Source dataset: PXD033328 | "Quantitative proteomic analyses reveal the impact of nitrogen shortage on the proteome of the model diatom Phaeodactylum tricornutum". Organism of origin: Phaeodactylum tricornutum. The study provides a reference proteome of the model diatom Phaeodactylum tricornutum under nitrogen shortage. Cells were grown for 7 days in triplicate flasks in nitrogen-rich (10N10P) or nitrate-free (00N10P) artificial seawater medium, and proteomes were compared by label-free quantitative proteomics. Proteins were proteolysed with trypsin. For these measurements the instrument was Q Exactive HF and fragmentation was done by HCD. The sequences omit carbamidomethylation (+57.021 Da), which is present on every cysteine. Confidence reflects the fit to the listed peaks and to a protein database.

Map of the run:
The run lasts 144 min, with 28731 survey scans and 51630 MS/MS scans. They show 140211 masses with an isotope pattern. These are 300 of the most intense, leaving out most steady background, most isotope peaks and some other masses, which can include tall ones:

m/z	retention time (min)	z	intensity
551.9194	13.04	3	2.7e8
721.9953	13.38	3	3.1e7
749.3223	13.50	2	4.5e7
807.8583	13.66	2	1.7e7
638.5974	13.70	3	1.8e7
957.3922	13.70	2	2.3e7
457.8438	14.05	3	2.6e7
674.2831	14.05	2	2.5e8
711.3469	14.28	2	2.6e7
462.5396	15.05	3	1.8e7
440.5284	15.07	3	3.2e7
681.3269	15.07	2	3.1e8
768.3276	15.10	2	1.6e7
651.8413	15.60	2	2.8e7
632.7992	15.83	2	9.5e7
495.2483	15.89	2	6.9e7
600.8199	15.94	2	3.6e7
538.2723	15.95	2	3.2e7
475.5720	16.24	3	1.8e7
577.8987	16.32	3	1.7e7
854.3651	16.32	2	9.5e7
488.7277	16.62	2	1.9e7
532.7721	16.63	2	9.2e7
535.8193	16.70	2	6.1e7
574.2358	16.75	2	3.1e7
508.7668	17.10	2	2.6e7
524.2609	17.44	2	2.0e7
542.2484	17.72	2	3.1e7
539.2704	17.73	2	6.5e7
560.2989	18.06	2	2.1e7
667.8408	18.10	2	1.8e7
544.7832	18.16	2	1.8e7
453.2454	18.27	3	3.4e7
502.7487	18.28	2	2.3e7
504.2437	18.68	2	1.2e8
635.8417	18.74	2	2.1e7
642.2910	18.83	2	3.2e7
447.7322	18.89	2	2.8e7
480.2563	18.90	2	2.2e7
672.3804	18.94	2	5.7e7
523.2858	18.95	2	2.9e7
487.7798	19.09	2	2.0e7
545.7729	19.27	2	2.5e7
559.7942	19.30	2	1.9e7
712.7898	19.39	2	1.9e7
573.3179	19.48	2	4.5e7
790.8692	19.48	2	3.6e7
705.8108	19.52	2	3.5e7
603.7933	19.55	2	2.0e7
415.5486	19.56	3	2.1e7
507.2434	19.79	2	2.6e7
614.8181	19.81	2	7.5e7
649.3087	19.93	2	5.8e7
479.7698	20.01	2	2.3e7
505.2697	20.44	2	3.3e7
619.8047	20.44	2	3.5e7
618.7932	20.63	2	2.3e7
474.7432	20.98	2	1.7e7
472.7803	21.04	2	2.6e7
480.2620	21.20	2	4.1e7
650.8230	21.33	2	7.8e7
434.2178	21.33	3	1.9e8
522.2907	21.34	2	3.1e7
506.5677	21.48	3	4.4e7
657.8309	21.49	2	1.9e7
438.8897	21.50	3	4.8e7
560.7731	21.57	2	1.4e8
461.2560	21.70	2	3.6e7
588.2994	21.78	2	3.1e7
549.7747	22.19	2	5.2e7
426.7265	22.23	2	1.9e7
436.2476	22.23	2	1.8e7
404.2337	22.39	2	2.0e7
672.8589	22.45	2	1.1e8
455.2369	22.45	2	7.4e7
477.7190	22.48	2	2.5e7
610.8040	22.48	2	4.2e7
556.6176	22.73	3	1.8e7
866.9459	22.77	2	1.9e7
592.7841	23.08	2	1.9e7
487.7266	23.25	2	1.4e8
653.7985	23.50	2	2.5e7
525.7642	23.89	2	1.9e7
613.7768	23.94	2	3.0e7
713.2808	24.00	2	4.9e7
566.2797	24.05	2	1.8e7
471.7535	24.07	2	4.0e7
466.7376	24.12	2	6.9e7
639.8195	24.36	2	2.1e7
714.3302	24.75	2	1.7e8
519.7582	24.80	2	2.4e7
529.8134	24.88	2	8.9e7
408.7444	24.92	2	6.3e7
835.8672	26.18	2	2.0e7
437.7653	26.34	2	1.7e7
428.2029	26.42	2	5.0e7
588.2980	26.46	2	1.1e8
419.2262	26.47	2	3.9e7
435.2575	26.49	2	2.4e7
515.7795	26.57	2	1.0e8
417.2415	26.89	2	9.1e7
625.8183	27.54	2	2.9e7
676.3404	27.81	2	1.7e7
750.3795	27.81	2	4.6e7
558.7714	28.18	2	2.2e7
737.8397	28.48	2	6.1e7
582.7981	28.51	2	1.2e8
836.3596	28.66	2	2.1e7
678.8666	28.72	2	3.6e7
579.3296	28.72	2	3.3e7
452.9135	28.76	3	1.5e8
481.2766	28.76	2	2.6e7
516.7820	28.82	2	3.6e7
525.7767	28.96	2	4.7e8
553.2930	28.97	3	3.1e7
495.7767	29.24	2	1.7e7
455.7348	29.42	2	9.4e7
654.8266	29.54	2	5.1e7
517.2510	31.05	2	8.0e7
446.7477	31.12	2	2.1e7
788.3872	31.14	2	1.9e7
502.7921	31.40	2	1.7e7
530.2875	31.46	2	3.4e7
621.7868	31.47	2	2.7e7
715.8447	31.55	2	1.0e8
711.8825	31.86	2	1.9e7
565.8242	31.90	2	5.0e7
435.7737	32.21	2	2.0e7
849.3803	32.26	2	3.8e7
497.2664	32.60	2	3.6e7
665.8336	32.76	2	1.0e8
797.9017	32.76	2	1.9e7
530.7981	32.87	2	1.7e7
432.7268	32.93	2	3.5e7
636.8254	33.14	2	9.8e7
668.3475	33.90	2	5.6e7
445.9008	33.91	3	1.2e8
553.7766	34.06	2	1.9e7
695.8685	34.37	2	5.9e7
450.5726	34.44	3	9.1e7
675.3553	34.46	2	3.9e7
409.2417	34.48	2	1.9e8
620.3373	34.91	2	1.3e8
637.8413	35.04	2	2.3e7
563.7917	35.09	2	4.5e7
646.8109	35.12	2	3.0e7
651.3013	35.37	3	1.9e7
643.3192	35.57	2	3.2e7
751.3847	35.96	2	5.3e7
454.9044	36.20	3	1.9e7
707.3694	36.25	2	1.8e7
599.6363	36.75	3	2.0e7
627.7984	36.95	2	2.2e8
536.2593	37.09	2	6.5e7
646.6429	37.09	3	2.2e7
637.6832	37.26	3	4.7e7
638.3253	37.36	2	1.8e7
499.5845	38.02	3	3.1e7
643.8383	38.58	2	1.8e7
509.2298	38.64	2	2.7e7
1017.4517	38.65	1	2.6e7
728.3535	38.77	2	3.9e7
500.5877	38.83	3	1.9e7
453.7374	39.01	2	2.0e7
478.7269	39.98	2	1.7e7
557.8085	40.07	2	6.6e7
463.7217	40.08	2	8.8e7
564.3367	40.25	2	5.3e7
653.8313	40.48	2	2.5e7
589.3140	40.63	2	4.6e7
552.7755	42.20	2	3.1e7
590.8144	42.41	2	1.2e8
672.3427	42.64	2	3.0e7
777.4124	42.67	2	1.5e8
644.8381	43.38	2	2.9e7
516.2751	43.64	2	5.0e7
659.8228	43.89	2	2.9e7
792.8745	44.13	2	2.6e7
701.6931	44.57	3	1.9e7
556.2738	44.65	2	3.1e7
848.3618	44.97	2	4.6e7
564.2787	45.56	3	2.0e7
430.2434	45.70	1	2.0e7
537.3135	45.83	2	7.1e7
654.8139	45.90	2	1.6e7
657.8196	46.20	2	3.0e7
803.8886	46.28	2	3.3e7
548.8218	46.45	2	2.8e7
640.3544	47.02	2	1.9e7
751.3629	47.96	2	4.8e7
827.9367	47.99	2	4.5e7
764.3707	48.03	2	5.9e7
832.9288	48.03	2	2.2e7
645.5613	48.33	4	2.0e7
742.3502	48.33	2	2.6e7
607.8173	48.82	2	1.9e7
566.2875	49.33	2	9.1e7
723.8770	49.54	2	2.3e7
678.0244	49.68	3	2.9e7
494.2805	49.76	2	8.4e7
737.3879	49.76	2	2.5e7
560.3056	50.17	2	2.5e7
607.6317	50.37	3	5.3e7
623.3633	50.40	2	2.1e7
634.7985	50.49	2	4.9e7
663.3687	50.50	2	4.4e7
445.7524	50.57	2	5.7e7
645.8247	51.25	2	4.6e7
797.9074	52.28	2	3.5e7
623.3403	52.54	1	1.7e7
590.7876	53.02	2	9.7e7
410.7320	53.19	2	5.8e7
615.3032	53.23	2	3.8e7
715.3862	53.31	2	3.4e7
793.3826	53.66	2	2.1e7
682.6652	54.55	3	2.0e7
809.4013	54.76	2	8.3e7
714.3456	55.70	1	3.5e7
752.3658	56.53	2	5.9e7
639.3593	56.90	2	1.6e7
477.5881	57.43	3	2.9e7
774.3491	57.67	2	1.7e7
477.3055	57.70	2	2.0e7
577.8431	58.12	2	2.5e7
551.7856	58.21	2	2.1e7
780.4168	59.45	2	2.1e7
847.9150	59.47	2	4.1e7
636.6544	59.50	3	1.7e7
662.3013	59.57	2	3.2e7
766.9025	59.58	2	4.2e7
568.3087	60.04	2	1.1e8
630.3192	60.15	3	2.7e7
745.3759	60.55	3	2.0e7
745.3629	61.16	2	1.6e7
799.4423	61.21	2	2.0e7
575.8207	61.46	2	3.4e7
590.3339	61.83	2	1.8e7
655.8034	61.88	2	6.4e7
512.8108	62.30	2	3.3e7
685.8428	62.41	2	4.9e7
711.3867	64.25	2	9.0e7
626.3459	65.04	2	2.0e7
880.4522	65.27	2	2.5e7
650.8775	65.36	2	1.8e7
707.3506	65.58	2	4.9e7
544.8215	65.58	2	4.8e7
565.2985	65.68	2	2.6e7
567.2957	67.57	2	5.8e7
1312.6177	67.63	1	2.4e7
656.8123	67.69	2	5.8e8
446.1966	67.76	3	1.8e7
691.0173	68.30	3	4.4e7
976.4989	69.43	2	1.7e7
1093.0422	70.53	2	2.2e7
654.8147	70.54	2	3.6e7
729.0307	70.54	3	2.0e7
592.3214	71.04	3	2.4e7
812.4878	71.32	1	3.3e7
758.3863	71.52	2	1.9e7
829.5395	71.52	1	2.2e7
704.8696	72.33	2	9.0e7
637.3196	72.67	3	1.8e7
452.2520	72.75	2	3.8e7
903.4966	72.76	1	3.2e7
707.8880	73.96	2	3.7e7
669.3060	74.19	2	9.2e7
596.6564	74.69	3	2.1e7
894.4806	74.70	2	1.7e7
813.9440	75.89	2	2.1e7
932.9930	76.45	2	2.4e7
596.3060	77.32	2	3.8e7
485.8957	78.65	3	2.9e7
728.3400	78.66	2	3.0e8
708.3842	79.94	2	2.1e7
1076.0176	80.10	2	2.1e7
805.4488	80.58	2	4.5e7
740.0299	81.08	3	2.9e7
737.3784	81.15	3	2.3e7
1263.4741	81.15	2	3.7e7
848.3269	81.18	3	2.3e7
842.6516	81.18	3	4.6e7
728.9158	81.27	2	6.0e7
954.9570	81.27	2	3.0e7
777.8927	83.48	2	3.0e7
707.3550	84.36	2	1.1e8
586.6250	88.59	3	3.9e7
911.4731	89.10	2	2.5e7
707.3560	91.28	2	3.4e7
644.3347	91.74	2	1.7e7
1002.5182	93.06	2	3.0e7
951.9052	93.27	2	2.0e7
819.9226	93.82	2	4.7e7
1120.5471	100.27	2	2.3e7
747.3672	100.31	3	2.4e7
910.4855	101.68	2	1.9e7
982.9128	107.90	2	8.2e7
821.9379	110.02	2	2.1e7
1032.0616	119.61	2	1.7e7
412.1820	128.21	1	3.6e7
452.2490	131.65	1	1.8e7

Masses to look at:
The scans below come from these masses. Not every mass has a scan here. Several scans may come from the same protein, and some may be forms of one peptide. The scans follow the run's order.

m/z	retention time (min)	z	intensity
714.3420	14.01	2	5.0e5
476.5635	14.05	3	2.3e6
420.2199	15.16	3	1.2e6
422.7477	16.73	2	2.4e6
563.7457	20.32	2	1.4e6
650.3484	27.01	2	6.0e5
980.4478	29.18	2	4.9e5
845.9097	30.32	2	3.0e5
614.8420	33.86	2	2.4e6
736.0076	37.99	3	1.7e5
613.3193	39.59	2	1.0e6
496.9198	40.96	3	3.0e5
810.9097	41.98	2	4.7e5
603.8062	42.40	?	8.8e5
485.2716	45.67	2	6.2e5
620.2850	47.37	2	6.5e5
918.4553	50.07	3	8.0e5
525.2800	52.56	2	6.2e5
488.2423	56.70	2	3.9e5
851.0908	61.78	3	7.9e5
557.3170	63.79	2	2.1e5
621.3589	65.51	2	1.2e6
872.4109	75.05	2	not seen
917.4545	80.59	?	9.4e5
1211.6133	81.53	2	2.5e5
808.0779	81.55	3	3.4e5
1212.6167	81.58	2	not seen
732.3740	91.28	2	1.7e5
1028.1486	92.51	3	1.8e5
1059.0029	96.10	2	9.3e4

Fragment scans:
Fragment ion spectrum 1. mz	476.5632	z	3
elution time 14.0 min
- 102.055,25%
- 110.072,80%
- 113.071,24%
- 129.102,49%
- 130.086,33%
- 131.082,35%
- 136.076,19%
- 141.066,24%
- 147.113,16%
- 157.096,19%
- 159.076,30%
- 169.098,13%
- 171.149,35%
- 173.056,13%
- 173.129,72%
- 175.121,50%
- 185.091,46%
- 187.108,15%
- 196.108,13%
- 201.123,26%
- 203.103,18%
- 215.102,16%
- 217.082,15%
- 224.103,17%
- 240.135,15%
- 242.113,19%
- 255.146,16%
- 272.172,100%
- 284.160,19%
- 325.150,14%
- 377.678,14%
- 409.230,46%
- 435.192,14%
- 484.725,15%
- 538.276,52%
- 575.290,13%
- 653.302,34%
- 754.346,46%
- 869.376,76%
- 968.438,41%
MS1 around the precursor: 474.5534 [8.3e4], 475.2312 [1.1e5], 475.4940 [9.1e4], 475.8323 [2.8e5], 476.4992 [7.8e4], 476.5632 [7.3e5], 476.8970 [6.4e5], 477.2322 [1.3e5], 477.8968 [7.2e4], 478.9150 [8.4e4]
Fragment matches: {"y1": 175.121, "y2": 272.172, "y3": 409.230, "y4": 538.276, "y5": 653.302, "y6": 754.346, "y6^2": 377.678, "y7": 869.376, "y7^2": 435.192, "y8": 968.438, "y8^2": 484.725, "b2": 159.076, "y2-NH3": 255.146, "b2-H2O": 141.066, "b3-H2O": 242.113, "a2": 131.082, "int(TV-CO)": 173.129, "int(TT-H2O)": 185.091, "int(VD-CO)": 187.108, "int(TV)": 201.123, "int(TT)": 203.103, "int(VD)": 215.102, "int(DT)": 217.082, "immonium E": 102.055, "immonium H": 110.072}
Suggested sequence: GTTTVVDTDEHPR
Probability correct: 0.99

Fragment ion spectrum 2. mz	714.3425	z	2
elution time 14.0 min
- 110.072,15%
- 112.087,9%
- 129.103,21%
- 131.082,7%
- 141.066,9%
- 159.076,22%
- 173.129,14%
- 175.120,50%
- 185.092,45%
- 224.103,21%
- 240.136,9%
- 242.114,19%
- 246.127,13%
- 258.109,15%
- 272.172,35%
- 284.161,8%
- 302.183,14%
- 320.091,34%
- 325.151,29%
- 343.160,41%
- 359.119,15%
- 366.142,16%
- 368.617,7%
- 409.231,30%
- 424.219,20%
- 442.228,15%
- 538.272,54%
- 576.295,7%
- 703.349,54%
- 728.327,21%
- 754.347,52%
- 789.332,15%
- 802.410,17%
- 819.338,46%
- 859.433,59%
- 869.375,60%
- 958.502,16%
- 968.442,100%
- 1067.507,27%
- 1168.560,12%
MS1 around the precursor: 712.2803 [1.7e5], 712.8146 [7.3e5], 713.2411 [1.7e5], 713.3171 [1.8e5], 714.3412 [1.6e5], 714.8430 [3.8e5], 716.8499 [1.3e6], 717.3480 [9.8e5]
The same neutral mass as scan 1, in a different charge state and at about the same time. The peaks in common include that scan's b2, y1, y2, y3, y4, y6, y7 and y8.
Fragment matches: {"y1": 175.120, "y2": 272.172, "y3": 409.231, "y4": 538.272, "y6": 754.347, "y7": 869.375, "y8": 968.442, "y9": 1067.507, "y10": 1168.560, "b2": 159.076, "b2-H2O": 141.066, "b3-H2O": 242.114, "b4-H2O": 343.160, "b5-H2O": 442.228, "a2": 131.082, "immonium H": 110.072, "immonium R-NH3": 112.087}
Suggested sequence: GTTTVVDTDEHPR
Probability correct: 0.99
Probable co-eluting peptide: DGM[+15.9949]M[+15.9949]VGVGAGQQSR [z=2] - b3 320.091, y7 703.349, y9 859.433, y10 958.502

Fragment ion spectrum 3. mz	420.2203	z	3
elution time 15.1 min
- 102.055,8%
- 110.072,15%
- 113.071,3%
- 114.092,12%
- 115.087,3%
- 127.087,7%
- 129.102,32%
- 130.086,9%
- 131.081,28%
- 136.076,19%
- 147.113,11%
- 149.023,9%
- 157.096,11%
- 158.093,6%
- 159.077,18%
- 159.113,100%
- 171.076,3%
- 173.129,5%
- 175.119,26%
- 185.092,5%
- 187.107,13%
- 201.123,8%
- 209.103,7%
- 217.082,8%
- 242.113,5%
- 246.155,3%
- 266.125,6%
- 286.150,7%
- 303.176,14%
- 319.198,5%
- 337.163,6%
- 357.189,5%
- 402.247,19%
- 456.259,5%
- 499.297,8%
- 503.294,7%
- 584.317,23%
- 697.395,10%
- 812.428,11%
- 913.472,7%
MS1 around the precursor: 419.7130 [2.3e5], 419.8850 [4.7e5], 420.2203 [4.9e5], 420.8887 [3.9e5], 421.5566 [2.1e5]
Fragment matches: {"y1": 147.113, "y3": 319.198, "y4": 456.259, "y6": 584.317, "y7": 697.395, "y8": 812.428, "y9": 913.472, "b2": 187.107, "y1-H2O": 129.102, "y1-NH3": 130.086, "a2": 159.113, "int(SA-CO)": 131.081, "int(SA)": 159.077, "int(AH)": 209.103, "int(TD)": 217.082, "int(GAH)": 266.125, "int(GAHA)": 337.163, "immonium H": 110.072}
Suggested sequence: SVSATDLGAHATK selected as M+1
Probability correct: 0.99

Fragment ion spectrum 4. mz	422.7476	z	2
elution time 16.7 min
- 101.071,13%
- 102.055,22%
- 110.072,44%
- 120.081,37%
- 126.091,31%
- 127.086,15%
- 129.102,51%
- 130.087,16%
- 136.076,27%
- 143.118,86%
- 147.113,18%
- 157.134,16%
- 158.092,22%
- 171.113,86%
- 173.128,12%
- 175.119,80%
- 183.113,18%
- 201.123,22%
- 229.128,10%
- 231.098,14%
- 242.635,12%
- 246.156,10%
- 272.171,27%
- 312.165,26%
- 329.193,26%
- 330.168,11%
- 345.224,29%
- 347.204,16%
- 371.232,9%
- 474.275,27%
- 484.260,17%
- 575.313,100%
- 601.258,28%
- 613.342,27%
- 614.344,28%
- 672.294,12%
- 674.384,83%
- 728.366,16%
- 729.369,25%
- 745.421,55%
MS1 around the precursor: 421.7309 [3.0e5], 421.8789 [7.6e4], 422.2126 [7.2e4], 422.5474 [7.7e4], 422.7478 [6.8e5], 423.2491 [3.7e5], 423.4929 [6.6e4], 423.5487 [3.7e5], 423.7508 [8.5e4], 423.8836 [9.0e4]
Fragment matches: {"y1": 175.119, "y2": 246.156, "y3": 345.224, "y5": 575.313, "y6": 674.384, "y7": 745.421, "b2": 171.113, "b4": 371.232, "y1-NH3": 158.092, "y2-NH3": 229.128, "a2": 143.118, "int(VT-CO)": 173.128, "int(VT-H2O)": 183.113, "int(VT)": 201.123, "int(TE)": 231.098, "int(VTE)": 330.168, "immonium E": 102.055}
Suggested sequence: VAVTEVAR
Probability correct: 0.99

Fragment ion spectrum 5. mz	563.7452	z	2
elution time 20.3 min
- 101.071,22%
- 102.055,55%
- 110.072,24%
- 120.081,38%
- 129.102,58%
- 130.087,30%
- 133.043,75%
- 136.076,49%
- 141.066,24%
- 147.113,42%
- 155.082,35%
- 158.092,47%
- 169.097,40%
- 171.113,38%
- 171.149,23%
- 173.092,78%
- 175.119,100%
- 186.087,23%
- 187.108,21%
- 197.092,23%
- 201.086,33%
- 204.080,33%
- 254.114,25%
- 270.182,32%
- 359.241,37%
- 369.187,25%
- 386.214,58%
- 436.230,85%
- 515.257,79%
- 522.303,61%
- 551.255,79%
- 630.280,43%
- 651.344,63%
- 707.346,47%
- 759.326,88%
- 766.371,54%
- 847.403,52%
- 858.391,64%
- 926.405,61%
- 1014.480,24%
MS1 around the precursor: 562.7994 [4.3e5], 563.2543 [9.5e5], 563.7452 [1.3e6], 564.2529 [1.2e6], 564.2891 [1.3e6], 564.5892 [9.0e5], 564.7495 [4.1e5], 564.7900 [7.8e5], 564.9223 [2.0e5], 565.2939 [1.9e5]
Fragment matches: {"y1": 175.119, "y3": 359.241, "y4": 522.303, "y5": 651.344, "y6": 766.371, "y7": 926.405, "b2": 201.086, "y1-NH3": 158.092, "a2": 173.092, "immonium E": 102.055, "immonium C(cam)": 133.043, "immonium Y": 136.076}
Suggested sequence: AECDEYAIR
Probability correct: 0.99

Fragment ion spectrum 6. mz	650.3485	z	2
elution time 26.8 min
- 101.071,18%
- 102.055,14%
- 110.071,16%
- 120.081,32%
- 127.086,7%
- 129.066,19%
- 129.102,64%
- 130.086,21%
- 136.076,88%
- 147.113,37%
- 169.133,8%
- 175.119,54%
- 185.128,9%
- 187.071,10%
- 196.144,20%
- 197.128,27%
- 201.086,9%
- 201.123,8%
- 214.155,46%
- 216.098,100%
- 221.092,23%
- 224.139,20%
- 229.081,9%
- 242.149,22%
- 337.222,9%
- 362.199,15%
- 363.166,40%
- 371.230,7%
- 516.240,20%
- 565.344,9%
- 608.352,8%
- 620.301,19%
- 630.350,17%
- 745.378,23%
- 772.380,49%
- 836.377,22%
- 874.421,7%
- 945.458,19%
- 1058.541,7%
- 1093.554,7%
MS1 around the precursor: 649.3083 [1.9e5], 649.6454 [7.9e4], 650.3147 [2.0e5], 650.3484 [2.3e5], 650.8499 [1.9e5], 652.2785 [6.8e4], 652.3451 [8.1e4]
Fragment matches: {"y1": 147.113, "y6": 630.350, "y7": 745.378, "y8": 874.421, "y9": 945.458, "y10": 1058.541, "b2": 242.149, "y1-H2O": 129.102, "y1-NH3": 130.086, "y3-NH3": 371.230, "b2-H2O": 224.139, "b3-H2O": 337.222, "a1": 101.071, "a2": 214.155, "immonium E": 102.055}
Suggested sequence: QLLAEN[+0.9840]GGQQIK
Probability correct: 0.99

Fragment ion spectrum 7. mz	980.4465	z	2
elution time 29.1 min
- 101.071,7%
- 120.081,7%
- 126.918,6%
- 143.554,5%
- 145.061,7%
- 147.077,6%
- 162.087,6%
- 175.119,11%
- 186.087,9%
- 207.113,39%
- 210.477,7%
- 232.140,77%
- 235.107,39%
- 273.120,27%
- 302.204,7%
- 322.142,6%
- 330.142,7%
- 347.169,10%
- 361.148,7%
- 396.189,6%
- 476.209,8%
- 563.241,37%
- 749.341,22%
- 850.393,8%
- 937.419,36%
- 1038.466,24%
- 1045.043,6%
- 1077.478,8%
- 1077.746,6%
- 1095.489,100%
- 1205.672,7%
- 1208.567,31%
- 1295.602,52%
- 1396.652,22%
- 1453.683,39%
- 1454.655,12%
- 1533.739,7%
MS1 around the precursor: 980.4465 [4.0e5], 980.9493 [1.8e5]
Fragment matches: {"y1": 175.119, "y2": 232.140, "y3": 347.169, "y4": 476.209, "y5": 563.241, "y7": 749.341, "y8": 850.393, "y9": 937.419, "y10": 1038.466, "y11": 1095.489, "y12": 1208.567, "y13": 1295.602, "y14": 1396.652, "y15": 1453.683, "b2": 235.107, "b3": 322.142, "y3-NH3": 330.142, "y11-H2O": 1077.478, "b4-H2O": 361.148, "a2": 207.113, "int(SG)": 145.061, "int(GQ)": 186.087, "int(SGQ)": 273.120, "immonium Q": 101.071, "immonium F": 120.081}
Suggested sequence: SFSGQGTSLGTSTSVSEDGR
Probability correct: 0.99

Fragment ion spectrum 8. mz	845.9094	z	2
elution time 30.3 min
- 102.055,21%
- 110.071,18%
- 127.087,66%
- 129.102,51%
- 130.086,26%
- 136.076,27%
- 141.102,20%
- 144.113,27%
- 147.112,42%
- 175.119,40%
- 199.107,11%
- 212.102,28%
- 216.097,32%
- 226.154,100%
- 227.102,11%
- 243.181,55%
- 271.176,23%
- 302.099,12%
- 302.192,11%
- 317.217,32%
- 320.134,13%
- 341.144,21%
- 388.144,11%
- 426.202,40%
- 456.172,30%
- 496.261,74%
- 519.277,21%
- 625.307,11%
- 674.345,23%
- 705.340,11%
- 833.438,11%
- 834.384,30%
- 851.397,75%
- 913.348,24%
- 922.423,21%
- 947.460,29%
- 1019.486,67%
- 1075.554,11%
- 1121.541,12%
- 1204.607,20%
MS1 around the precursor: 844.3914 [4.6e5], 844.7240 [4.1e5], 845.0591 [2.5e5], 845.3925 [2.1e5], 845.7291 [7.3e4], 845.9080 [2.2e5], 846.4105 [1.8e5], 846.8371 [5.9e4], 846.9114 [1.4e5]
Fragment matches: {"y1": 147.112, "y3": 317.217, "y5": 519.277, "y7": 705.340, "y8": 834.384, "y9": 947.460, "y10": 1075.554, "y11": 1204.607, "b2": 216.097, "b4": 388.144, "y1-H2O": 129.102, "y1-NH3": 130.086, "immonium E": 102.055}
Suggested sequence: NTDGVEKIEADSDGLK
Probability correct: 0.99

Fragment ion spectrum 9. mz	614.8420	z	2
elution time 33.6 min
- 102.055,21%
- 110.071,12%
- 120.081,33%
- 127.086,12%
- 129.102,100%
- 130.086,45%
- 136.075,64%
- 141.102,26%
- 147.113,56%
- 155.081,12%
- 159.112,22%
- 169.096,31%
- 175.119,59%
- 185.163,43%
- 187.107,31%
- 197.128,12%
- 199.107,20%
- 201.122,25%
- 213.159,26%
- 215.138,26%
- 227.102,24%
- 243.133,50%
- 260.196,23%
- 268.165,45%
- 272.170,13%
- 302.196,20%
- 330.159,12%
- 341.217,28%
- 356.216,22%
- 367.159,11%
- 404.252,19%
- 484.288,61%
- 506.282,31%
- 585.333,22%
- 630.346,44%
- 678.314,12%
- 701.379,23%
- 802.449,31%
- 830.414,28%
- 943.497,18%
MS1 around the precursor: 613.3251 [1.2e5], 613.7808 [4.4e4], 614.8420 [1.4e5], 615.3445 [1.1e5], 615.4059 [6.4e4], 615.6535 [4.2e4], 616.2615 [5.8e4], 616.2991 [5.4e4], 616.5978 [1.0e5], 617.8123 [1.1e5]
Fragment matches: {"y1": 147.113, "y4": 404.252, "y6": 630.346, "y7": 701.379, "y8": 830.414, "y9": 943.497, "b2": 187.107, "y1-H2O": 129.102, "y1-NH3": 130.086, "b2-H2O": 169.096, "b3-H2O": 268.165, "a2": 159.112, "immonium E": 102.055}
Suggested sequence: VSVIEAPEGTVK
Probability correct: 0.99

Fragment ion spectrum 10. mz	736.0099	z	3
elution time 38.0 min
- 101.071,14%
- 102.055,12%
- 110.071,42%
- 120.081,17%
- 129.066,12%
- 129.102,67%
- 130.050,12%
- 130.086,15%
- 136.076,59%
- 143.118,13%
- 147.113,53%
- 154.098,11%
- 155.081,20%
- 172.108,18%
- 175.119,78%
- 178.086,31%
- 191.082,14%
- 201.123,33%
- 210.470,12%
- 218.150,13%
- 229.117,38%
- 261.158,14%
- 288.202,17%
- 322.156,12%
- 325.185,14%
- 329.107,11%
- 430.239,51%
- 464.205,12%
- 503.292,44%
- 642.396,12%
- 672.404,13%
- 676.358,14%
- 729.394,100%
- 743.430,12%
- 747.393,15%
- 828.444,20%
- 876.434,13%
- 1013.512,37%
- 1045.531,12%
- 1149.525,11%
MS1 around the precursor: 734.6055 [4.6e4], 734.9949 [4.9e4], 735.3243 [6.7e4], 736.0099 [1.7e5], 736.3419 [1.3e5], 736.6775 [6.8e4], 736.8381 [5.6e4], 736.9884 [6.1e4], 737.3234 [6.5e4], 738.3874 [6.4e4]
Fragment matches: {"y1": 175.119, "y4": 503.292, "y6": 729.394, "y7": 828.444, "a1": 101.071, "a2": 172.108, "immonium E": 102.055, "immonium H": 110.071, "immonium Y": 136.076}
Suggested sequence: QAGLEEYHSM[+15.9949]TDVPESLQR
Probability correct: 0.60

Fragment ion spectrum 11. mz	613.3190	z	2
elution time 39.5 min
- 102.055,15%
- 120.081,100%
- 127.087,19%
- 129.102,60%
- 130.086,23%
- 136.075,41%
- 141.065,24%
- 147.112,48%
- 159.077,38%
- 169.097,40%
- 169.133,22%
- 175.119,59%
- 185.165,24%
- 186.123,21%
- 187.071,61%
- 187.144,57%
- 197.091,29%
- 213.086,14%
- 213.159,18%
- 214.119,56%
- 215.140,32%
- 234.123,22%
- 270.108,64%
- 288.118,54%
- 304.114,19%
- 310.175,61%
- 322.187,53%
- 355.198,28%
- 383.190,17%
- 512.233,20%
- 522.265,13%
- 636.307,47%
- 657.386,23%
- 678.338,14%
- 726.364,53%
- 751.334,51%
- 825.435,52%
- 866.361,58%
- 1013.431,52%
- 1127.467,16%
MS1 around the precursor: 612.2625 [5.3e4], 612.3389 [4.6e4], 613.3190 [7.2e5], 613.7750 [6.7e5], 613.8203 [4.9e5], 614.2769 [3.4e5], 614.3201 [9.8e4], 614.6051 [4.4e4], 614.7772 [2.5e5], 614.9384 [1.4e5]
Fragment matches: {"y1": 147.112, "y2": 310.175, "y4": 512.233, "y6": 726.364, "y7": 825.435, "b2": 187.071, "b3": 288.118, "y1-H2O": 129.102, "y1-NH3": 130.086, "b3-H2O": 270.108, "b4-H2O": 383.190, "a2": 159.077, "int(TSD)": 304.114, "immonium E": 102.055, "immonium Y": 136.075}
Suggested sequence: GETIVLTSDYK
Probability correct: 0.99

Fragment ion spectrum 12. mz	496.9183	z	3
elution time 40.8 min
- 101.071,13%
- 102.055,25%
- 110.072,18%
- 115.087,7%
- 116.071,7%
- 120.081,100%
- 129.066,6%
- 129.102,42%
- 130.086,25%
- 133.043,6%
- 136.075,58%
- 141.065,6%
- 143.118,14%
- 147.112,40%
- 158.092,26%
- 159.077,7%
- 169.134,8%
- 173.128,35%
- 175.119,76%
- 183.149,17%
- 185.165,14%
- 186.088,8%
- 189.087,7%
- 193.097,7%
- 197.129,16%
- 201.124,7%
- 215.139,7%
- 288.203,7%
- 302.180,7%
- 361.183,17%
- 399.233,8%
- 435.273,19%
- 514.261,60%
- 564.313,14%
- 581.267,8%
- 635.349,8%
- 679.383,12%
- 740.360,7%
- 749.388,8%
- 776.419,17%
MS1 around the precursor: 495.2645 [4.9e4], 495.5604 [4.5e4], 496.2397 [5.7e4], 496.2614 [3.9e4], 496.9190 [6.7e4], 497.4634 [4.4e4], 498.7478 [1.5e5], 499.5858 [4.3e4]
Fragment matches: {"y1": 175.119, "y2": 288.203, "y3": 435.273, "y4": 564.313, "y5": 635.349, "y6": 749.388, "b3": 399.233, "b4": 514.261, "b6": 740.360, "y1-NH3": 158.092, "int(NA)": 186.088, "immonium E": 102.055, "immonium F": 120.081}
Suggested sequence: RLEDPENAEFLR
Probability correct: 0.99

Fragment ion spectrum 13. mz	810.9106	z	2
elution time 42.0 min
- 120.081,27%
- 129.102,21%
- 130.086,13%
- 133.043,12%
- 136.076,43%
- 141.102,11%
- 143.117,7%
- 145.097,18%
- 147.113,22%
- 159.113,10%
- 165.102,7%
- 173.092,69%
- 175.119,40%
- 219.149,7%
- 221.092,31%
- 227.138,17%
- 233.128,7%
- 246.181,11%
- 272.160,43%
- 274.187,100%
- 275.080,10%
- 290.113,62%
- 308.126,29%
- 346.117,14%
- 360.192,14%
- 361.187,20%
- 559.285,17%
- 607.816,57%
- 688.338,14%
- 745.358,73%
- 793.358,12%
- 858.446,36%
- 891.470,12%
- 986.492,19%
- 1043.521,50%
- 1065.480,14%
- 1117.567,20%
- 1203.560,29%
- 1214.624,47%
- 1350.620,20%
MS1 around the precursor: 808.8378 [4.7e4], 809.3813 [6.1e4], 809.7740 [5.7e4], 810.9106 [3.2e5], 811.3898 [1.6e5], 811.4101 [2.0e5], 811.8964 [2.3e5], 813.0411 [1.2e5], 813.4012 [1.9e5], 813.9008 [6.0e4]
Fragment matches: {"y1": 147.113, "y2": 246.181, "y9": 891.470, "y11": 1117.567, "y11^2": 559.285, "y12": 1214.624, "y12^2": 607.816, "b2": 221.092, "b3": 308.126, "y1-H2O": 129.102, "y1-NH3": 130.086, "b3-H2O": 290.113, "int(SLA)": 272.160, "immonium Y": 136.076}
Suggested sequence: YGSVPPEESLASSAVK
Probability correct: 0.90

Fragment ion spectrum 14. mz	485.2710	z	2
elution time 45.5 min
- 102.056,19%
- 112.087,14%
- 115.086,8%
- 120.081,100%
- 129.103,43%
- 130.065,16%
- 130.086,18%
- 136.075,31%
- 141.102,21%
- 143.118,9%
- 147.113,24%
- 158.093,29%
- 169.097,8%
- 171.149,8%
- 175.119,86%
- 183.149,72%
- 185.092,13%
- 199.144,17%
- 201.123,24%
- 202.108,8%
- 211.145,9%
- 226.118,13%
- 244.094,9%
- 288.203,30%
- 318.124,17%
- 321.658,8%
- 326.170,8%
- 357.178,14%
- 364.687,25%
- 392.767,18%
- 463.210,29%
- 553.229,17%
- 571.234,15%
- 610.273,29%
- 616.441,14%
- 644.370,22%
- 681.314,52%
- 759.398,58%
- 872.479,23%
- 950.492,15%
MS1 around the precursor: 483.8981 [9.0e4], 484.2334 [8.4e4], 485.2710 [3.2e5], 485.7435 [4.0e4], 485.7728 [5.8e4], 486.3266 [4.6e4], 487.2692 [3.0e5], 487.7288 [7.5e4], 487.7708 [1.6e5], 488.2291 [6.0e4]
Fragment matches: {"y1": 175.119, "y2": 288.203, "y5": 644.370, "y6": 759.398, "y7": 872.479, "b2": 211.145, "b3": 326.170, "y1-NH3": 158.093, "a2": 183.149, "int(INE)": 357.178, "immonium E": 102.056, "immonium R-NH3": 112.087}
Suggested sequence: PIDINELR
Probability correct: 0.99

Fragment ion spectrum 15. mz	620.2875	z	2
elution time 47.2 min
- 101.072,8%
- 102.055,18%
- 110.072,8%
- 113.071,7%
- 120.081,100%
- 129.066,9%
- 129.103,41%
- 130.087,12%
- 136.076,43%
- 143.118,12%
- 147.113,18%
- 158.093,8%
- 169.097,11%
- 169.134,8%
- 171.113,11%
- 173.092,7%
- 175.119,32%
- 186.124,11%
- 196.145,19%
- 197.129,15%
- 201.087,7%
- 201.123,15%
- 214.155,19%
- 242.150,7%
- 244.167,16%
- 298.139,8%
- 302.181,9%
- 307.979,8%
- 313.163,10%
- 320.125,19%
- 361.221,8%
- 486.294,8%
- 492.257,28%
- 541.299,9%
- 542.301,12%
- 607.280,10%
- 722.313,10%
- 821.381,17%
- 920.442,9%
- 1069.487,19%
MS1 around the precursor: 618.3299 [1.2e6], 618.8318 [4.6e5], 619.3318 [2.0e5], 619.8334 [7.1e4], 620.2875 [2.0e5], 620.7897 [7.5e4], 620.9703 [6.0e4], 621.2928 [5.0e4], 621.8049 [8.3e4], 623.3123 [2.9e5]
Fragment matches: {"y1": 175.119, "y4": 492.257, "y5": 607.280, "y6": 722.313, "y7": 821.381, "y8": 920.442, "b3": 320.125, "y1-NH3": 158.093, "immonium F": 120.081, "immonium Y": 136.076}
Suggested sequence: DGFVVDDGPYR
Probability correct: 0.95

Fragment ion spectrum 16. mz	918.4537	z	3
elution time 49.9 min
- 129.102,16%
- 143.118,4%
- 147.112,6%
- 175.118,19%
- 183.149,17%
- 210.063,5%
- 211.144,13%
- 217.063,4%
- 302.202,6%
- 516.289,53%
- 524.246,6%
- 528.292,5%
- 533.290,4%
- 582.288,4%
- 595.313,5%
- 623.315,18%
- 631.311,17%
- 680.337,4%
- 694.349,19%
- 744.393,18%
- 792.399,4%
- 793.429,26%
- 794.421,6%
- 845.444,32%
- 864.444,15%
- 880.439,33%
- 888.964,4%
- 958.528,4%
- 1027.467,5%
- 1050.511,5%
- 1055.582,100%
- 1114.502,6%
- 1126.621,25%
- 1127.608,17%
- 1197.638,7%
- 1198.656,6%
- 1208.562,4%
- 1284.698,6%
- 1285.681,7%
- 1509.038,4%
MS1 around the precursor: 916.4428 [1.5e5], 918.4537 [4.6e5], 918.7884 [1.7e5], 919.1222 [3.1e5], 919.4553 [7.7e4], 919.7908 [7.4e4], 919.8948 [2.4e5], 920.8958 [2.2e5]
Fragment matches: {"y1": 175.118, "y5": 516.289, "y6": 631.311, "y7": 744.393, "y8": 845.444, "y9": 958.528, "y10": 1055.582, "y10^2": 528.292, "y11": 1126.621, "y12": 1197.638, "y13": 1284.698, "b5": 524.246, "b6": 623.315, "b7": 694.349, "b8": 793.429, "b9": 864.444, "a2": 143.118, "a6": 595.313, "int(PL-CO)": 183.149, "int(PL)": 211.144}
Suggested sequence: LGESHVAVAGGTENM[+15.9949]SAAPLTLDGNVAR
Probability correct: 0.99

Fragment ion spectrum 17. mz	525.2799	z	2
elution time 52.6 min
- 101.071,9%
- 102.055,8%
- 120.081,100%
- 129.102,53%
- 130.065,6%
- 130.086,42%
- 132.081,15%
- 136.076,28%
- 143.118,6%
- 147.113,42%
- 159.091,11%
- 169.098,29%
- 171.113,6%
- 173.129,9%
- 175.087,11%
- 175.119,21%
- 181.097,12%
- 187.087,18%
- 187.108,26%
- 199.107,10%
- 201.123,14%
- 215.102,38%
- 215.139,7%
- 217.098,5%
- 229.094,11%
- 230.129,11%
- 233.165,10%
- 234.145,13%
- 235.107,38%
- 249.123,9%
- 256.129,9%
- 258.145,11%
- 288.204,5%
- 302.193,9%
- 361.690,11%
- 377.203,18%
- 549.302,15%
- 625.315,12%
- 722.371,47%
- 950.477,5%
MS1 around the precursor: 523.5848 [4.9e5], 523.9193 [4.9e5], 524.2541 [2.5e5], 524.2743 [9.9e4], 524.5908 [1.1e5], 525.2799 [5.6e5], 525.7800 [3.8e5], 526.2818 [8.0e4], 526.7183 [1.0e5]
Fragment matches: {"y1": 147.113, "y3": 377.203, "y5": 625.315, "y6": 722.371, "y6^2": 361.690, "y8": 950.477, "b2": 215.102, "y1-H2O": 129.102, "y1-NH3": 130.086, "y2-H2O": 258.145, "a2": 187.108, "int(PT-CO)": 171.113, "int(PT-H2O)": 181.097, "int(PT)": 199.107, "int(TF)": 249.123, "immonium E": 102.055, "immonium F": 120.081}
Suggested sequence: VDLPTFTEK
Probability correct: 0.99

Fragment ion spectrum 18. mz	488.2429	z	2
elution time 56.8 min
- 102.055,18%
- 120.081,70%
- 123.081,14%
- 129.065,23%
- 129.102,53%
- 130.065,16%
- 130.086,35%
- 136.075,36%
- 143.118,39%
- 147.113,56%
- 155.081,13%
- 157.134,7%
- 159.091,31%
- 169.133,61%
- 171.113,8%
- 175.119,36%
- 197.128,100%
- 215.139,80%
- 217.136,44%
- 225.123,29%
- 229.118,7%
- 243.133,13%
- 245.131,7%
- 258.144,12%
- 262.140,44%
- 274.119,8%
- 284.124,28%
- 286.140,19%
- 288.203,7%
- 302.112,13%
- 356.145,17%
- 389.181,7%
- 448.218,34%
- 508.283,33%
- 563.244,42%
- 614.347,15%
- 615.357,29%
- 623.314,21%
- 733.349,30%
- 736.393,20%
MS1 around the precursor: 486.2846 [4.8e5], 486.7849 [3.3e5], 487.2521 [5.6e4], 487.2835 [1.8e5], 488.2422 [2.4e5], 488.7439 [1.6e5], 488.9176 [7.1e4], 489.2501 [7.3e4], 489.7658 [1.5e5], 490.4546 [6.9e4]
Fragment matches: {"y1": 147.113, "y2": 262.140, "y3": 448.218, "y4": 563.244, "y6": 733.349, "b2": 243.133, "y1-H2O": 129.102, "y1-NH3": 130.086, "b2-H2O": 225.123, "a1": 102.055, "a2": 215.139, "int(GLD)": 286.140, "immonium W": 159.091}
Suggested sequence: ELGLDWDK
Probability correct: 0.90

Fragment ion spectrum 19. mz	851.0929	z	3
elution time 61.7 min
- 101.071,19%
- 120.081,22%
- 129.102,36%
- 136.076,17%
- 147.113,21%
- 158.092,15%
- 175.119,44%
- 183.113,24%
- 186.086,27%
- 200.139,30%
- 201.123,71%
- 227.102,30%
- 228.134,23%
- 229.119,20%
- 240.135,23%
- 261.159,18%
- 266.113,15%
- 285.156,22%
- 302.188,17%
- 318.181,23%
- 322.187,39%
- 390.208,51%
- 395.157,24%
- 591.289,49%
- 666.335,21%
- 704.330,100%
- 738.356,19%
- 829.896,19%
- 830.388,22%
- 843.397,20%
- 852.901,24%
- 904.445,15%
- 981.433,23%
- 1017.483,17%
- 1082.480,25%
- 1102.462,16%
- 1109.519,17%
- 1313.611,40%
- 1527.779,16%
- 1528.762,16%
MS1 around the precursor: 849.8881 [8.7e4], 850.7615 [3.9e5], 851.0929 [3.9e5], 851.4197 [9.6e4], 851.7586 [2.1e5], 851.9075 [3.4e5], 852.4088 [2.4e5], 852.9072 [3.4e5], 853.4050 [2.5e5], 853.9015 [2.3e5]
Fragment matches: {"y1": 175.119, "y7": 704.330, "y10": 1017.483, "b2": 228.134, "y1-NH3": 158.092, "b12-H2O^2": 666.335, "a1": 101.071, "a2": 200.139}
Suggested sequence: QVVQDVSLHDLDLANAQPSGNSSR selected as M+1
Probability correct: 0.40

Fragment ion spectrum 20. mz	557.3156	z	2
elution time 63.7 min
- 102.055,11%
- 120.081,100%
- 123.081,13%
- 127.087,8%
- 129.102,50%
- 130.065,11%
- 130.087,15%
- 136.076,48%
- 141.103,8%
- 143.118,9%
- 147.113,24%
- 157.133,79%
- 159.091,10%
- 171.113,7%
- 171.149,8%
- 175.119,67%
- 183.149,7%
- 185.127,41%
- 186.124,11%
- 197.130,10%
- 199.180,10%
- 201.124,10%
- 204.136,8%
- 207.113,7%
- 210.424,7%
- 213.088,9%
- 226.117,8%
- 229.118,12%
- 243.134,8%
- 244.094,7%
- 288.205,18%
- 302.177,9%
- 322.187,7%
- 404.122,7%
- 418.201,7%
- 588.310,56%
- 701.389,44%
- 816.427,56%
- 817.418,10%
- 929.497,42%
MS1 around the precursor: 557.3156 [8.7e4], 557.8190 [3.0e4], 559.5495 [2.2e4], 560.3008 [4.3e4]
Fragment matches: {"y1": 175.119, "y3": 418.201, "y5": 588.310, "y6": 701.389, "y7": 816.427, "y8": 929.497, "b2": 185.127, "a2": 157.133, "int(LG-CO)": 143.118, "int(LG)": 171.113, "int(ID-CO)": 201.124, "int(ID)": 229.118, "int(QD)": 244.094}
Suggested sequence: ALIDLGIQDR
Probability correct: 0.99

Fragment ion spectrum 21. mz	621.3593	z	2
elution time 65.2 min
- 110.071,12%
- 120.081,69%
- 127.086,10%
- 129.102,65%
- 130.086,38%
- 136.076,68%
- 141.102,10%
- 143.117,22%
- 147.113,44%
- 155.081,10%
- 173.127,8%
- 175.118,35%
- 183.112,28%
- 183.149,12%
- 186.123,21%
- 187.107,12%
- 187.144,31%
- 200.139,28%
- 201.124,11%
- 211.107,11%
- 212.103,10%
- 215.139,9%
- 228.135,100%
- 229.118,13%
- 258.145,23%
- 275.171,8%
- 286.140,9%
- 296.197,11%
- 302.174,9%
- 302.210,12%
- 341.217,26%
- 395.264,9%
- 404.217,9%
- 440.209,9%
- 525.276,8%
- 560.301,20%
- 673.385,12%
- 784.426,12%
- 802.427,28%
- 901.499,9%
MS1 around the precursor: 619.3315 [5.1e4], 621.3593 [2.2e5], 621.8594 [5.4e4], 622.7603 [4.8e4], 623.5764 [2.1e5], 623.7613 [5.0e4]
Fragment matches: {"y1": 147.113, "y2": 275.171, "y3": 404.217, "y5": 560.301, "y6": 673.385, "y7": 802.427, "y8": 901.499, "b2": 228.135, "b3": 341.217, "y1-H2O": 129.102, "y1-NH3": 130.086, "y2-NH3": 258.145, "y7-H2O": 784.426, "b2-NH3": 211.107, "a2": 200.139, "int(VE-CO)": 201.124, "int(VE)": 229.118, "int(GVE)": 286.140}
Suggested sequence: LNLVELGVEQK
Probability correct: 0.99

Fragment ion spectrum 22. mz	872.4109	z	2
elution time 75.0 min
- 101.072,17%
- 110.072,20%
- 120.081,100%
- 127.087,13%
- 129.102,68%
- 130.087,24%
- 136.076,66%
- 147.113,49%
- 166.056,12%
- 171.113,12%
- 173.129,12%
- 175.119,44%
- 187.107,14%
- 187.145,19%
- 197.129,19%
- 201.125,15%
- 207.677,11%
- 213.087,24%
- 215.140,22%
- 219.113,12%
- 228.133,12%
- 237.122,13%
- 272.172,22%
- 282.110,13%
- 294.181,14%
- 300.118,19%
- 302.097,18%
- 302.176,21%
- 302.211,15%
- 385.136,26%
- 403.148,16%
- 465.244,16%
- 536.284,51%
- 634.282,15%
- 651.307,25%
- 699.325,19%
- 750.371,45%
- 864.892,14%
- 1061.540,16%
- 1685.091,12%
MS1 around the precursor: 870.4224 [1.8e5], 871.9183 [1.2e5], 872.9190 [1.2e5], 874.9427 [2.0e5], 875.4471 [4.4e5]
Fragment matches: {"y1": 147.113, "y2": 294.181, "y4": 465.244, "y5": 536.284, "y6": 651.307, "y7": 750.371, "b3": 302.097, "b4": 403.148, "y1-H2O": 129.102, "y1-NH3": 130.087, "y6-NH3": 634.282, "y10-NH3": 1061.540, "b4-H2O": 385.136, "int(TV-CO)": 173.129, "int(TV)": 201.125, "int(VQ)": 228.133, "immonium Q": 101.072, "immonium F": 120.081, "immonium Y": 136.076}
Suggested sequence: DGETYVQTVVDAGNFK selected as M+1
Probability correct: 0.80
Other possibilities: DGETYVQ[+0.9840]TVVDAGNFK - 0.15

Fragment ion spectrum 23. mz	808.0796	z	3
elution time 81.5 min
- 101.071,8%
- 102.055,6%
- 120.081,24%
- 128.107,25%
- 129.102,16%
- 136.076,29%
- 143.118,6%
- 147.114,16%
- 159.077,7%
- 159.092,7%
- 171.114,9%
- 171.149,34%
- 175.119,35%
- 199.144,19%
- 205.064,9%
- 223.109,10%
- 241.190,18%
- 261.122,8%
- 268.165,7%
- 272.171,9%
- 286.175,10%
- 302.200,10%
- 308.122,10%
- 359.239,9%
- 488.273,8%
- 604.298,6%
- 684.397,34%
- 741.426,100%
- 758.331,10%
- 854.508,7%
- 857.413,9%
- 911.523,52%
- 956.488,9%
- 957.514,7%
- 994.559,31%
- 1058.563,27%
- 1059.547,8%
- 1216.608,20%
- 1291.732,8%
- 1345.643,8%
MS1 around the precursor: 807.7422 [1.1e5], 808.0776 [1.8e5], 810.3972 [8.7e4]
Fragment matches: {"y1": 175.119, "y3": 359.239, "y4": 488.273, "y6": 684.397, "y7": 741.426, "y8": 854.508, "y9": 911.523, "y10": 1058.563, "b2": 199.144, "b3": 286.175, "y10-CH4SO": 994.559, "y13-CH4SO": 1291.732, "b3-H2O": 268.165, "b13-H2O": 1345.643, "a2": 171.149, "int(GI-CO)": 143.118, "int(TG)": 159.077, "int(GI)": 171.114, "int(M[+15.9949]G)": 205.064, "int(SYG)": 308.122, "immonium E": 102.055, "immonium Y": 136.076}
Suggested sequence: VVSYGITGCEPTVM[+15.9949]GIGPVEAIR selected as M+1
Probability correct: 0.90

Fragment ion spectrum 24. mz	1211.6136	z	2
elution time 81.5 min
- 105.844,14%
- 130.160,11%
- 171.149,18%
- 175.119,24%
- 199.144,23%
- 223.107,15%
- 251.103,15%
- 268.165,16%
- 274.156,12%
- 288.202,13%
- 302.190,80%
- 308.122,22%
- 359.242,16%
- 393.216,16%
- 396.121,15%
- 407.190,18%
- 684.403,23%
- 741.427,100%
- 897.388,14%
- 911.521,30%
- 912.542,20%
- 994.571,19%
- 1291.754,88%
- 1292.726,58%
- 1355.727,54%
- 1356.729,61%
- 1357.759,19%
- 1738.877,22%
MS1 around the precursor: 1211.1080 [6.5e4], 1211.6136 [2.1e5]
Fragment matches: {"y1": 175.119, "y2": 288.202, "y3": 359.242, "y6": 684.403, "y7": 741.427, "y9": 911.521, "y13": 1355.727, "b2": 199.144, "y10-CH4SO": 994.571, "y17-CH4SO": 1738.877, "b3-H2O": 268.165, "a2": 171.149, "int(SYG)": 308.122, "int(VSYG)": 407.190, "y13+i": 1356.729}
Suggested sequence: VVSYGITGCEPTVM[+15.9949]GIGPVEAIR selected as M+1
Probability correct: 0.90

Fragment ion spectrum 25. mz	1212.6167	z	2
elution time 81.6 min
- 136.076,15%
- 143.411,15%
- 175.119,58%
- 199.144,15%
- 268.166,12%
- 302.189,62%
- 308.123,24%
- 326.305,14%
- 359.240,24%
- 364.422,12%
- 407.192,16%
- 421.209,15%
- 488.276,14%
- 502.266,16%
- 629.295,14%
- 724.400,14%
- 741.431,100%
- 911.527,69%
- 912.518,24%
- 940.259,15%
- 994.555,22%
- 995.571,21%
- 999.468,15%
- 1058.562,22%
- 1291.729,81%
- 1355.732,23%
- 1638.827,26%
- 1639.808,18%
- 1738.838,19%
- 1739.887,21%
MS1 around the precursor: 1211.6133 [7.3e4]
Fragment matches: {"y1": 175.119, "y3": 359.240, "y4": 488.276, "y7": 741.431, "y9": 911.527, "y10": 1058.562, "y13": 1355.732, "b2": 199.144, "y7-NH3": 724.400, "y13-CH4SO": 1291.729, "b3-H2O": 268.166, "int(SYG)": 308.123, "int(VSYG)": 407.192, "int(SYGI)": 421.209, "immonium Y": 136.076}
Suggested sequence: VVSYGITGCEPTVM[+15.9949]GIGPVEAIR selected as M+3
Probability correct: 0.90

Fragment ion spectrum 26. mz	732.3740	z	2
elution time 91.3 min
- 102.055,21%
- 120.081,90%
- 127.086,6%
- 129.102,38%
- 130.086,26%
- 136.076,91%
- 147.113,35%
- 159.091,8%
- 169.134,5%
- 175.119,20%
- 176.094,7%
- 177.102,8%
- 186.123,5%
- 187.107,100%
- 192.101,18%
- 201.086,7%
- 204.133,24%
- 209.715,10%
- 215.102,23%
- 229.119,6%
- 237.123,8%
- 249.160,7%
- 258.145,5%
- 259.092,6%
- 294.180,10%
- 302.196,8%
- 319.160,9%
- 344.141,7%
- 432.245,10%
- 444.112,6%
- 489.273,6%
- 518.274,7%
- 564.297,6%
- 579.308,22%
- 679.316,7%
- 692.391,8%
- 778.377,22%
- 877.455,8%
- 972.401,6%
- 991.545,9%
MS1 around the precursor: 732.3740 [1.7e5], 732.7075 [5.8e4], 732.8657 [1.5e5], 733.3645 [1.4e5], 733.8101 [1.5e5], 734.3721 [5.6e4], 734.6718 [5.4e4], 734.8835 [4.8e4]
Fragment matches: {"y1": 147.113, "y2": 204.133, "y3": 319.160, "y4": 432.245, "y5": 579.308, "y6": 692.391, "y9": 991.545, "b2": 215.102, "b3": 344.141, "y1-H2O": 129.102, "y1-NH3": 130.086, "y2-H2O": 186.123, "a2": 187.107, "int(EA)": 201.086, "int(VE)": 229.119, "int(EE)": 259.092, "immonium E": 102.055, "immonium F": 120.081}
Suggested sequence: DVEEADLLFLDGK
Probability correct: 0.90

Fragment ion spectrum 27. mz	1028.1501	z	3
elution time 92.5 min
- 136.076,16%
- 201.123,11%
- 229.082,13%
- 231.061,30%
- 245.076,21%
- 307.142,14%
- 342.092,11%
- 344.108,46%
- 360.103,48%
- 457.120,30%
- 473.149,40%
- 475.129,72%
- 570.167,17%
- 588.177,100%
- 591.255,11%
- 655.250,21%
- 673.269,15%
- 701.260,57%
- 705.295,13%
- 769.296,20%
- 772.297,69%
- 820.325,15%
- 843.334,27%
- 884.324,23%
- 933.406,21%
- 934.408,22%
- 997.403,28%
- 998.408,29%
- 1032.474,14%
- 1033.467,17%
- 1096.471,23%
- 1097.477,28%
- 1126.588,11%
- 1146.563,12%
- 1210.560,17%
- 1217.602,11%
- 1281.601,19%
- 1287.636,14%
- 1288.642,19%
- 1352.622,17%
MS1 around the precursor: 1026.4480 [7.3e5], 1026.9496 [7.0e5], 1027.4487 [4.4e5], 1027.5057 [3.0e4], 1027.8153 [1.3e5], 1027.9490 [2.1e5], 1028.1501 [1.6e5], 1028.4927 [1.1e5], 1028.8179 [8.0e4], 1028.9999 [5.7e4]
Fragment matches: none made
Suggested sequence: unknown

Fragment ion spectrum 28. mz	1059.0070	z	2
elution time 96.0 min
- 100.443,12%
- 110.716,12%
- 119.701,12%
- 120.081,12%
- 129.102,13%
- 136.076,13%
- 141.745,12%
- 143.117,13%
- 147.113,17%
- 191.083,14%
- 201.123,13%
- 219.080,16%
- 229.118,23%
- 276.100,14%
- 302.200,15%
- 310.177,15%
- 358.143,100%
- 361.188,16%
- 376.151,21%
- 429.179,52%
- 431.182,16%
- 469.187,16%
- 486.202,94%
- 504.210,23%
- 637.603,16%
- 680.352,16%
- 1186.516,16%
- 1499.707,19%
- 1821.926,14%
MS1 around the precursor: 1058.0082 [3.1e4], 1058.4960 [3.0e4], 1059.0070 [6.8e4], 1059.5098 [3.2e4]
Fragment matches: {"y1": 147.113, "y2": 310.177, "y5": 680.352, "y9": 1186.516, "b2": 229.118, "b3": 376.151, "b5": 504.210, "y1-H2O": 129.102, "b3-H2O": 358.143, "b4-H2O": 429.179, "b5-H2O": 486.202, "a2": 201.123, "int(M[+15.9949]A-CO)": 191.083, "int(M[+15.9949]A)": 219.080, "int(M[+15.9949]AG)": 276.100, "immonium F": 120.081, "immonium Y": 136.076}
Suggested sequence: EVM[+15.9949]AGIAQLEDFDEQLYK selected as M+2
Probability correct: 0.90

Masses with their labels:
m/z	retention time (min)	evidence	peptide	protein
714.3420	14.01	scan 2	GTTTVVDTDEHPR	Acetyl-CoA C-acyltransferase (B7FZ92)
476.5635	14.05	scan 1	GTTTVVDTDEHPR	Acetyl-CoA C-acyltransferase (B7FZ92)
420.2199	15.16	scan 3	SVSATDLGAHATK selected as M+1	Acetyl-CoA C-acyltransferase (B7FZ92)
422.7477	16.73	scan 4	VAVTEVAR	Glutathione reductase (B7FZC3)
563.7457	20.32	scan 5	AECDEYAIR	Acetyl-CoA C-acyltransferase (B7FZ92)
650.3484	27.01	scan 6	QLLAEN[+0.9840]GGQQIK	PK3
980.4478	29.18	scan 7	SFSGQGTSLGTSTSVSEDGR	Uncharacterized protein (B7FUL9)
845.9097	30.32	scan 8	NTDGVEKIEADSDGLK	Glutathione reductase (B7FZC3)
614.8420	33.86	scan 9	VSVIEAPEGTVK	PK3
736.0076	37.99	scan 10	QAGLEEYHSM[+15.9949]TDVPESLQR (uncertain)	SAM-dependent MTase RsmB/NOP-type domain-containing protein (B7G664), if the peptide is right
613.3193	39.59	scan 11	GETIVLTSDYK	PK3
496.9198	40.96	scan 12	RLEDPENAEFLR	Uncharacterized protein (B7FUL9)
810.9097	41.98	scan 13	YGSVPPEESLASSAVK	PK3
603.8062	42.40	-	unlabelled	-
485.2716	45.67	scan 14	PIDINELR	serine--tRNA ligase (B7GBQ6)
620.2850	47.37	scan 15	DGFVVDDGPYR	Uncharacterized protein (B7FUL9)
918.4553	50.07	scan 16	LGESHVAVAGGTENM[+15.9949]SAAPLTLDGNVAR	Acetyl-CoA C-acyltransferase (B7FZ92)
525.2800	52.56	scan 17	VDLPTFTEK	PK3
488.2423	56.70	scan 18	ELGLDWDK	Acetyl-CoA C-acyltransferase (B7FZ92)
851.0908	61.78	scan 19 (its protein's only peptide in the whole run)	QVVQDVSLHDLDLANAQPSGNSSR selected as M+1 (only a guess)	RuvB-like helicase (B7FWC9), if the peptide is right (rests on one peptide)
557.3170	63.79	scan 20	ALIDLGIQDR	SAM-dependent MTase RsmB/NOP-type domain-containing protein (B7G664)
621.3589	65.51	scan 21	LNLVELGVEQK	Glutathione reductase (B7FZC3)
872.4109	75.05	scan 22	DGETYVQTVVDAGNFK selected as M+1 (uncertain)	SAM-dependent MTase RsmB/NOP-type domain-containing protein (B7G664)
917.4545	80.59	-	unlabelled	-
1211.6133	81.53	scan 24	VVSYGITGCEPTVM[+15.9949]GIGPVEAIR selected as M+1	Acetyl-CoA C-acyltransferase (B7FZ92)
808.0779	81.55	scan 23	VVSYGITGCEPTVM[+15.9949]GIGPVEAIR selected as M+1	Acetyl-CoA C-acyltransferase (B7FZ92)
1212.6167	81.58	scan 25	VVSYGITGCEPTVM[+15.9949]GIGPVEAIR selected as M+3	Acetyl-CoA C-acyltransferase (B7FZ92)
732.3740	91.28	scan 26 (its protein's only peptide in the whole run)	DVEEADLLFLDGK	RuvB-like helicase (B7FWC9) (rests on one peptide)
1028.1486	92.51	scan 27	unlabelled	-
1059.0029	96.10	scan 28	EVM[+15.9949]AGIAQLEDFDEQLYK selected as M+2	serine--tRNA ligase (B7GBQ6)

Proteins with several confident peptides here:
- Scans 1, 2, 3, 5, 16, 18, 23, 24 and 25: 6 peptides of Acetyl-CoA C-acyltransferase (PHATRDRAFT_45947, B7FZ92). These scans cover residues 28-40, 110-137, 182-190, 218-230, 285-307 and 339-346 of its 403 residues.
- Scans 4, 8 and 21: 3 peptides of Glutathione reductase (Gsr_2, B7FZC3). These scans cover residues 38-45, 242-257 and 286-296 of its 496 residues.
- Scans 6, 9, 11, 13 and 17: 5 peptides of Pyruvate kinase (PK3, Q2TSW8). These scans cover residues 118-128, 197-205, 238-249, 389-404 and 508-519 of its 543 residues.
- Scans 7, 12 and 15: 3 peptides of Uncharacterized protein (PHATRDRAFT_34061, B7FUL9). These scans cover residues 77-99 and 136-155 of its 244 residues.
- Scans 14 and 28: 2 peptides of serine--tRNA ligase (PHATRDRAFT_30572, B7GBQ6). These scans cover residues 2-9 and 205-222 of its 462 residues.
- Scans 20 and 22: 2 peptides of SAM-dependent MTase RsmB/NOP-type domain-containing protein (PHATRDRAFT_48154, B7G664). These scans cover residues 35-50 and 694-703 of its 840 residues. Scan 10 may belong here too.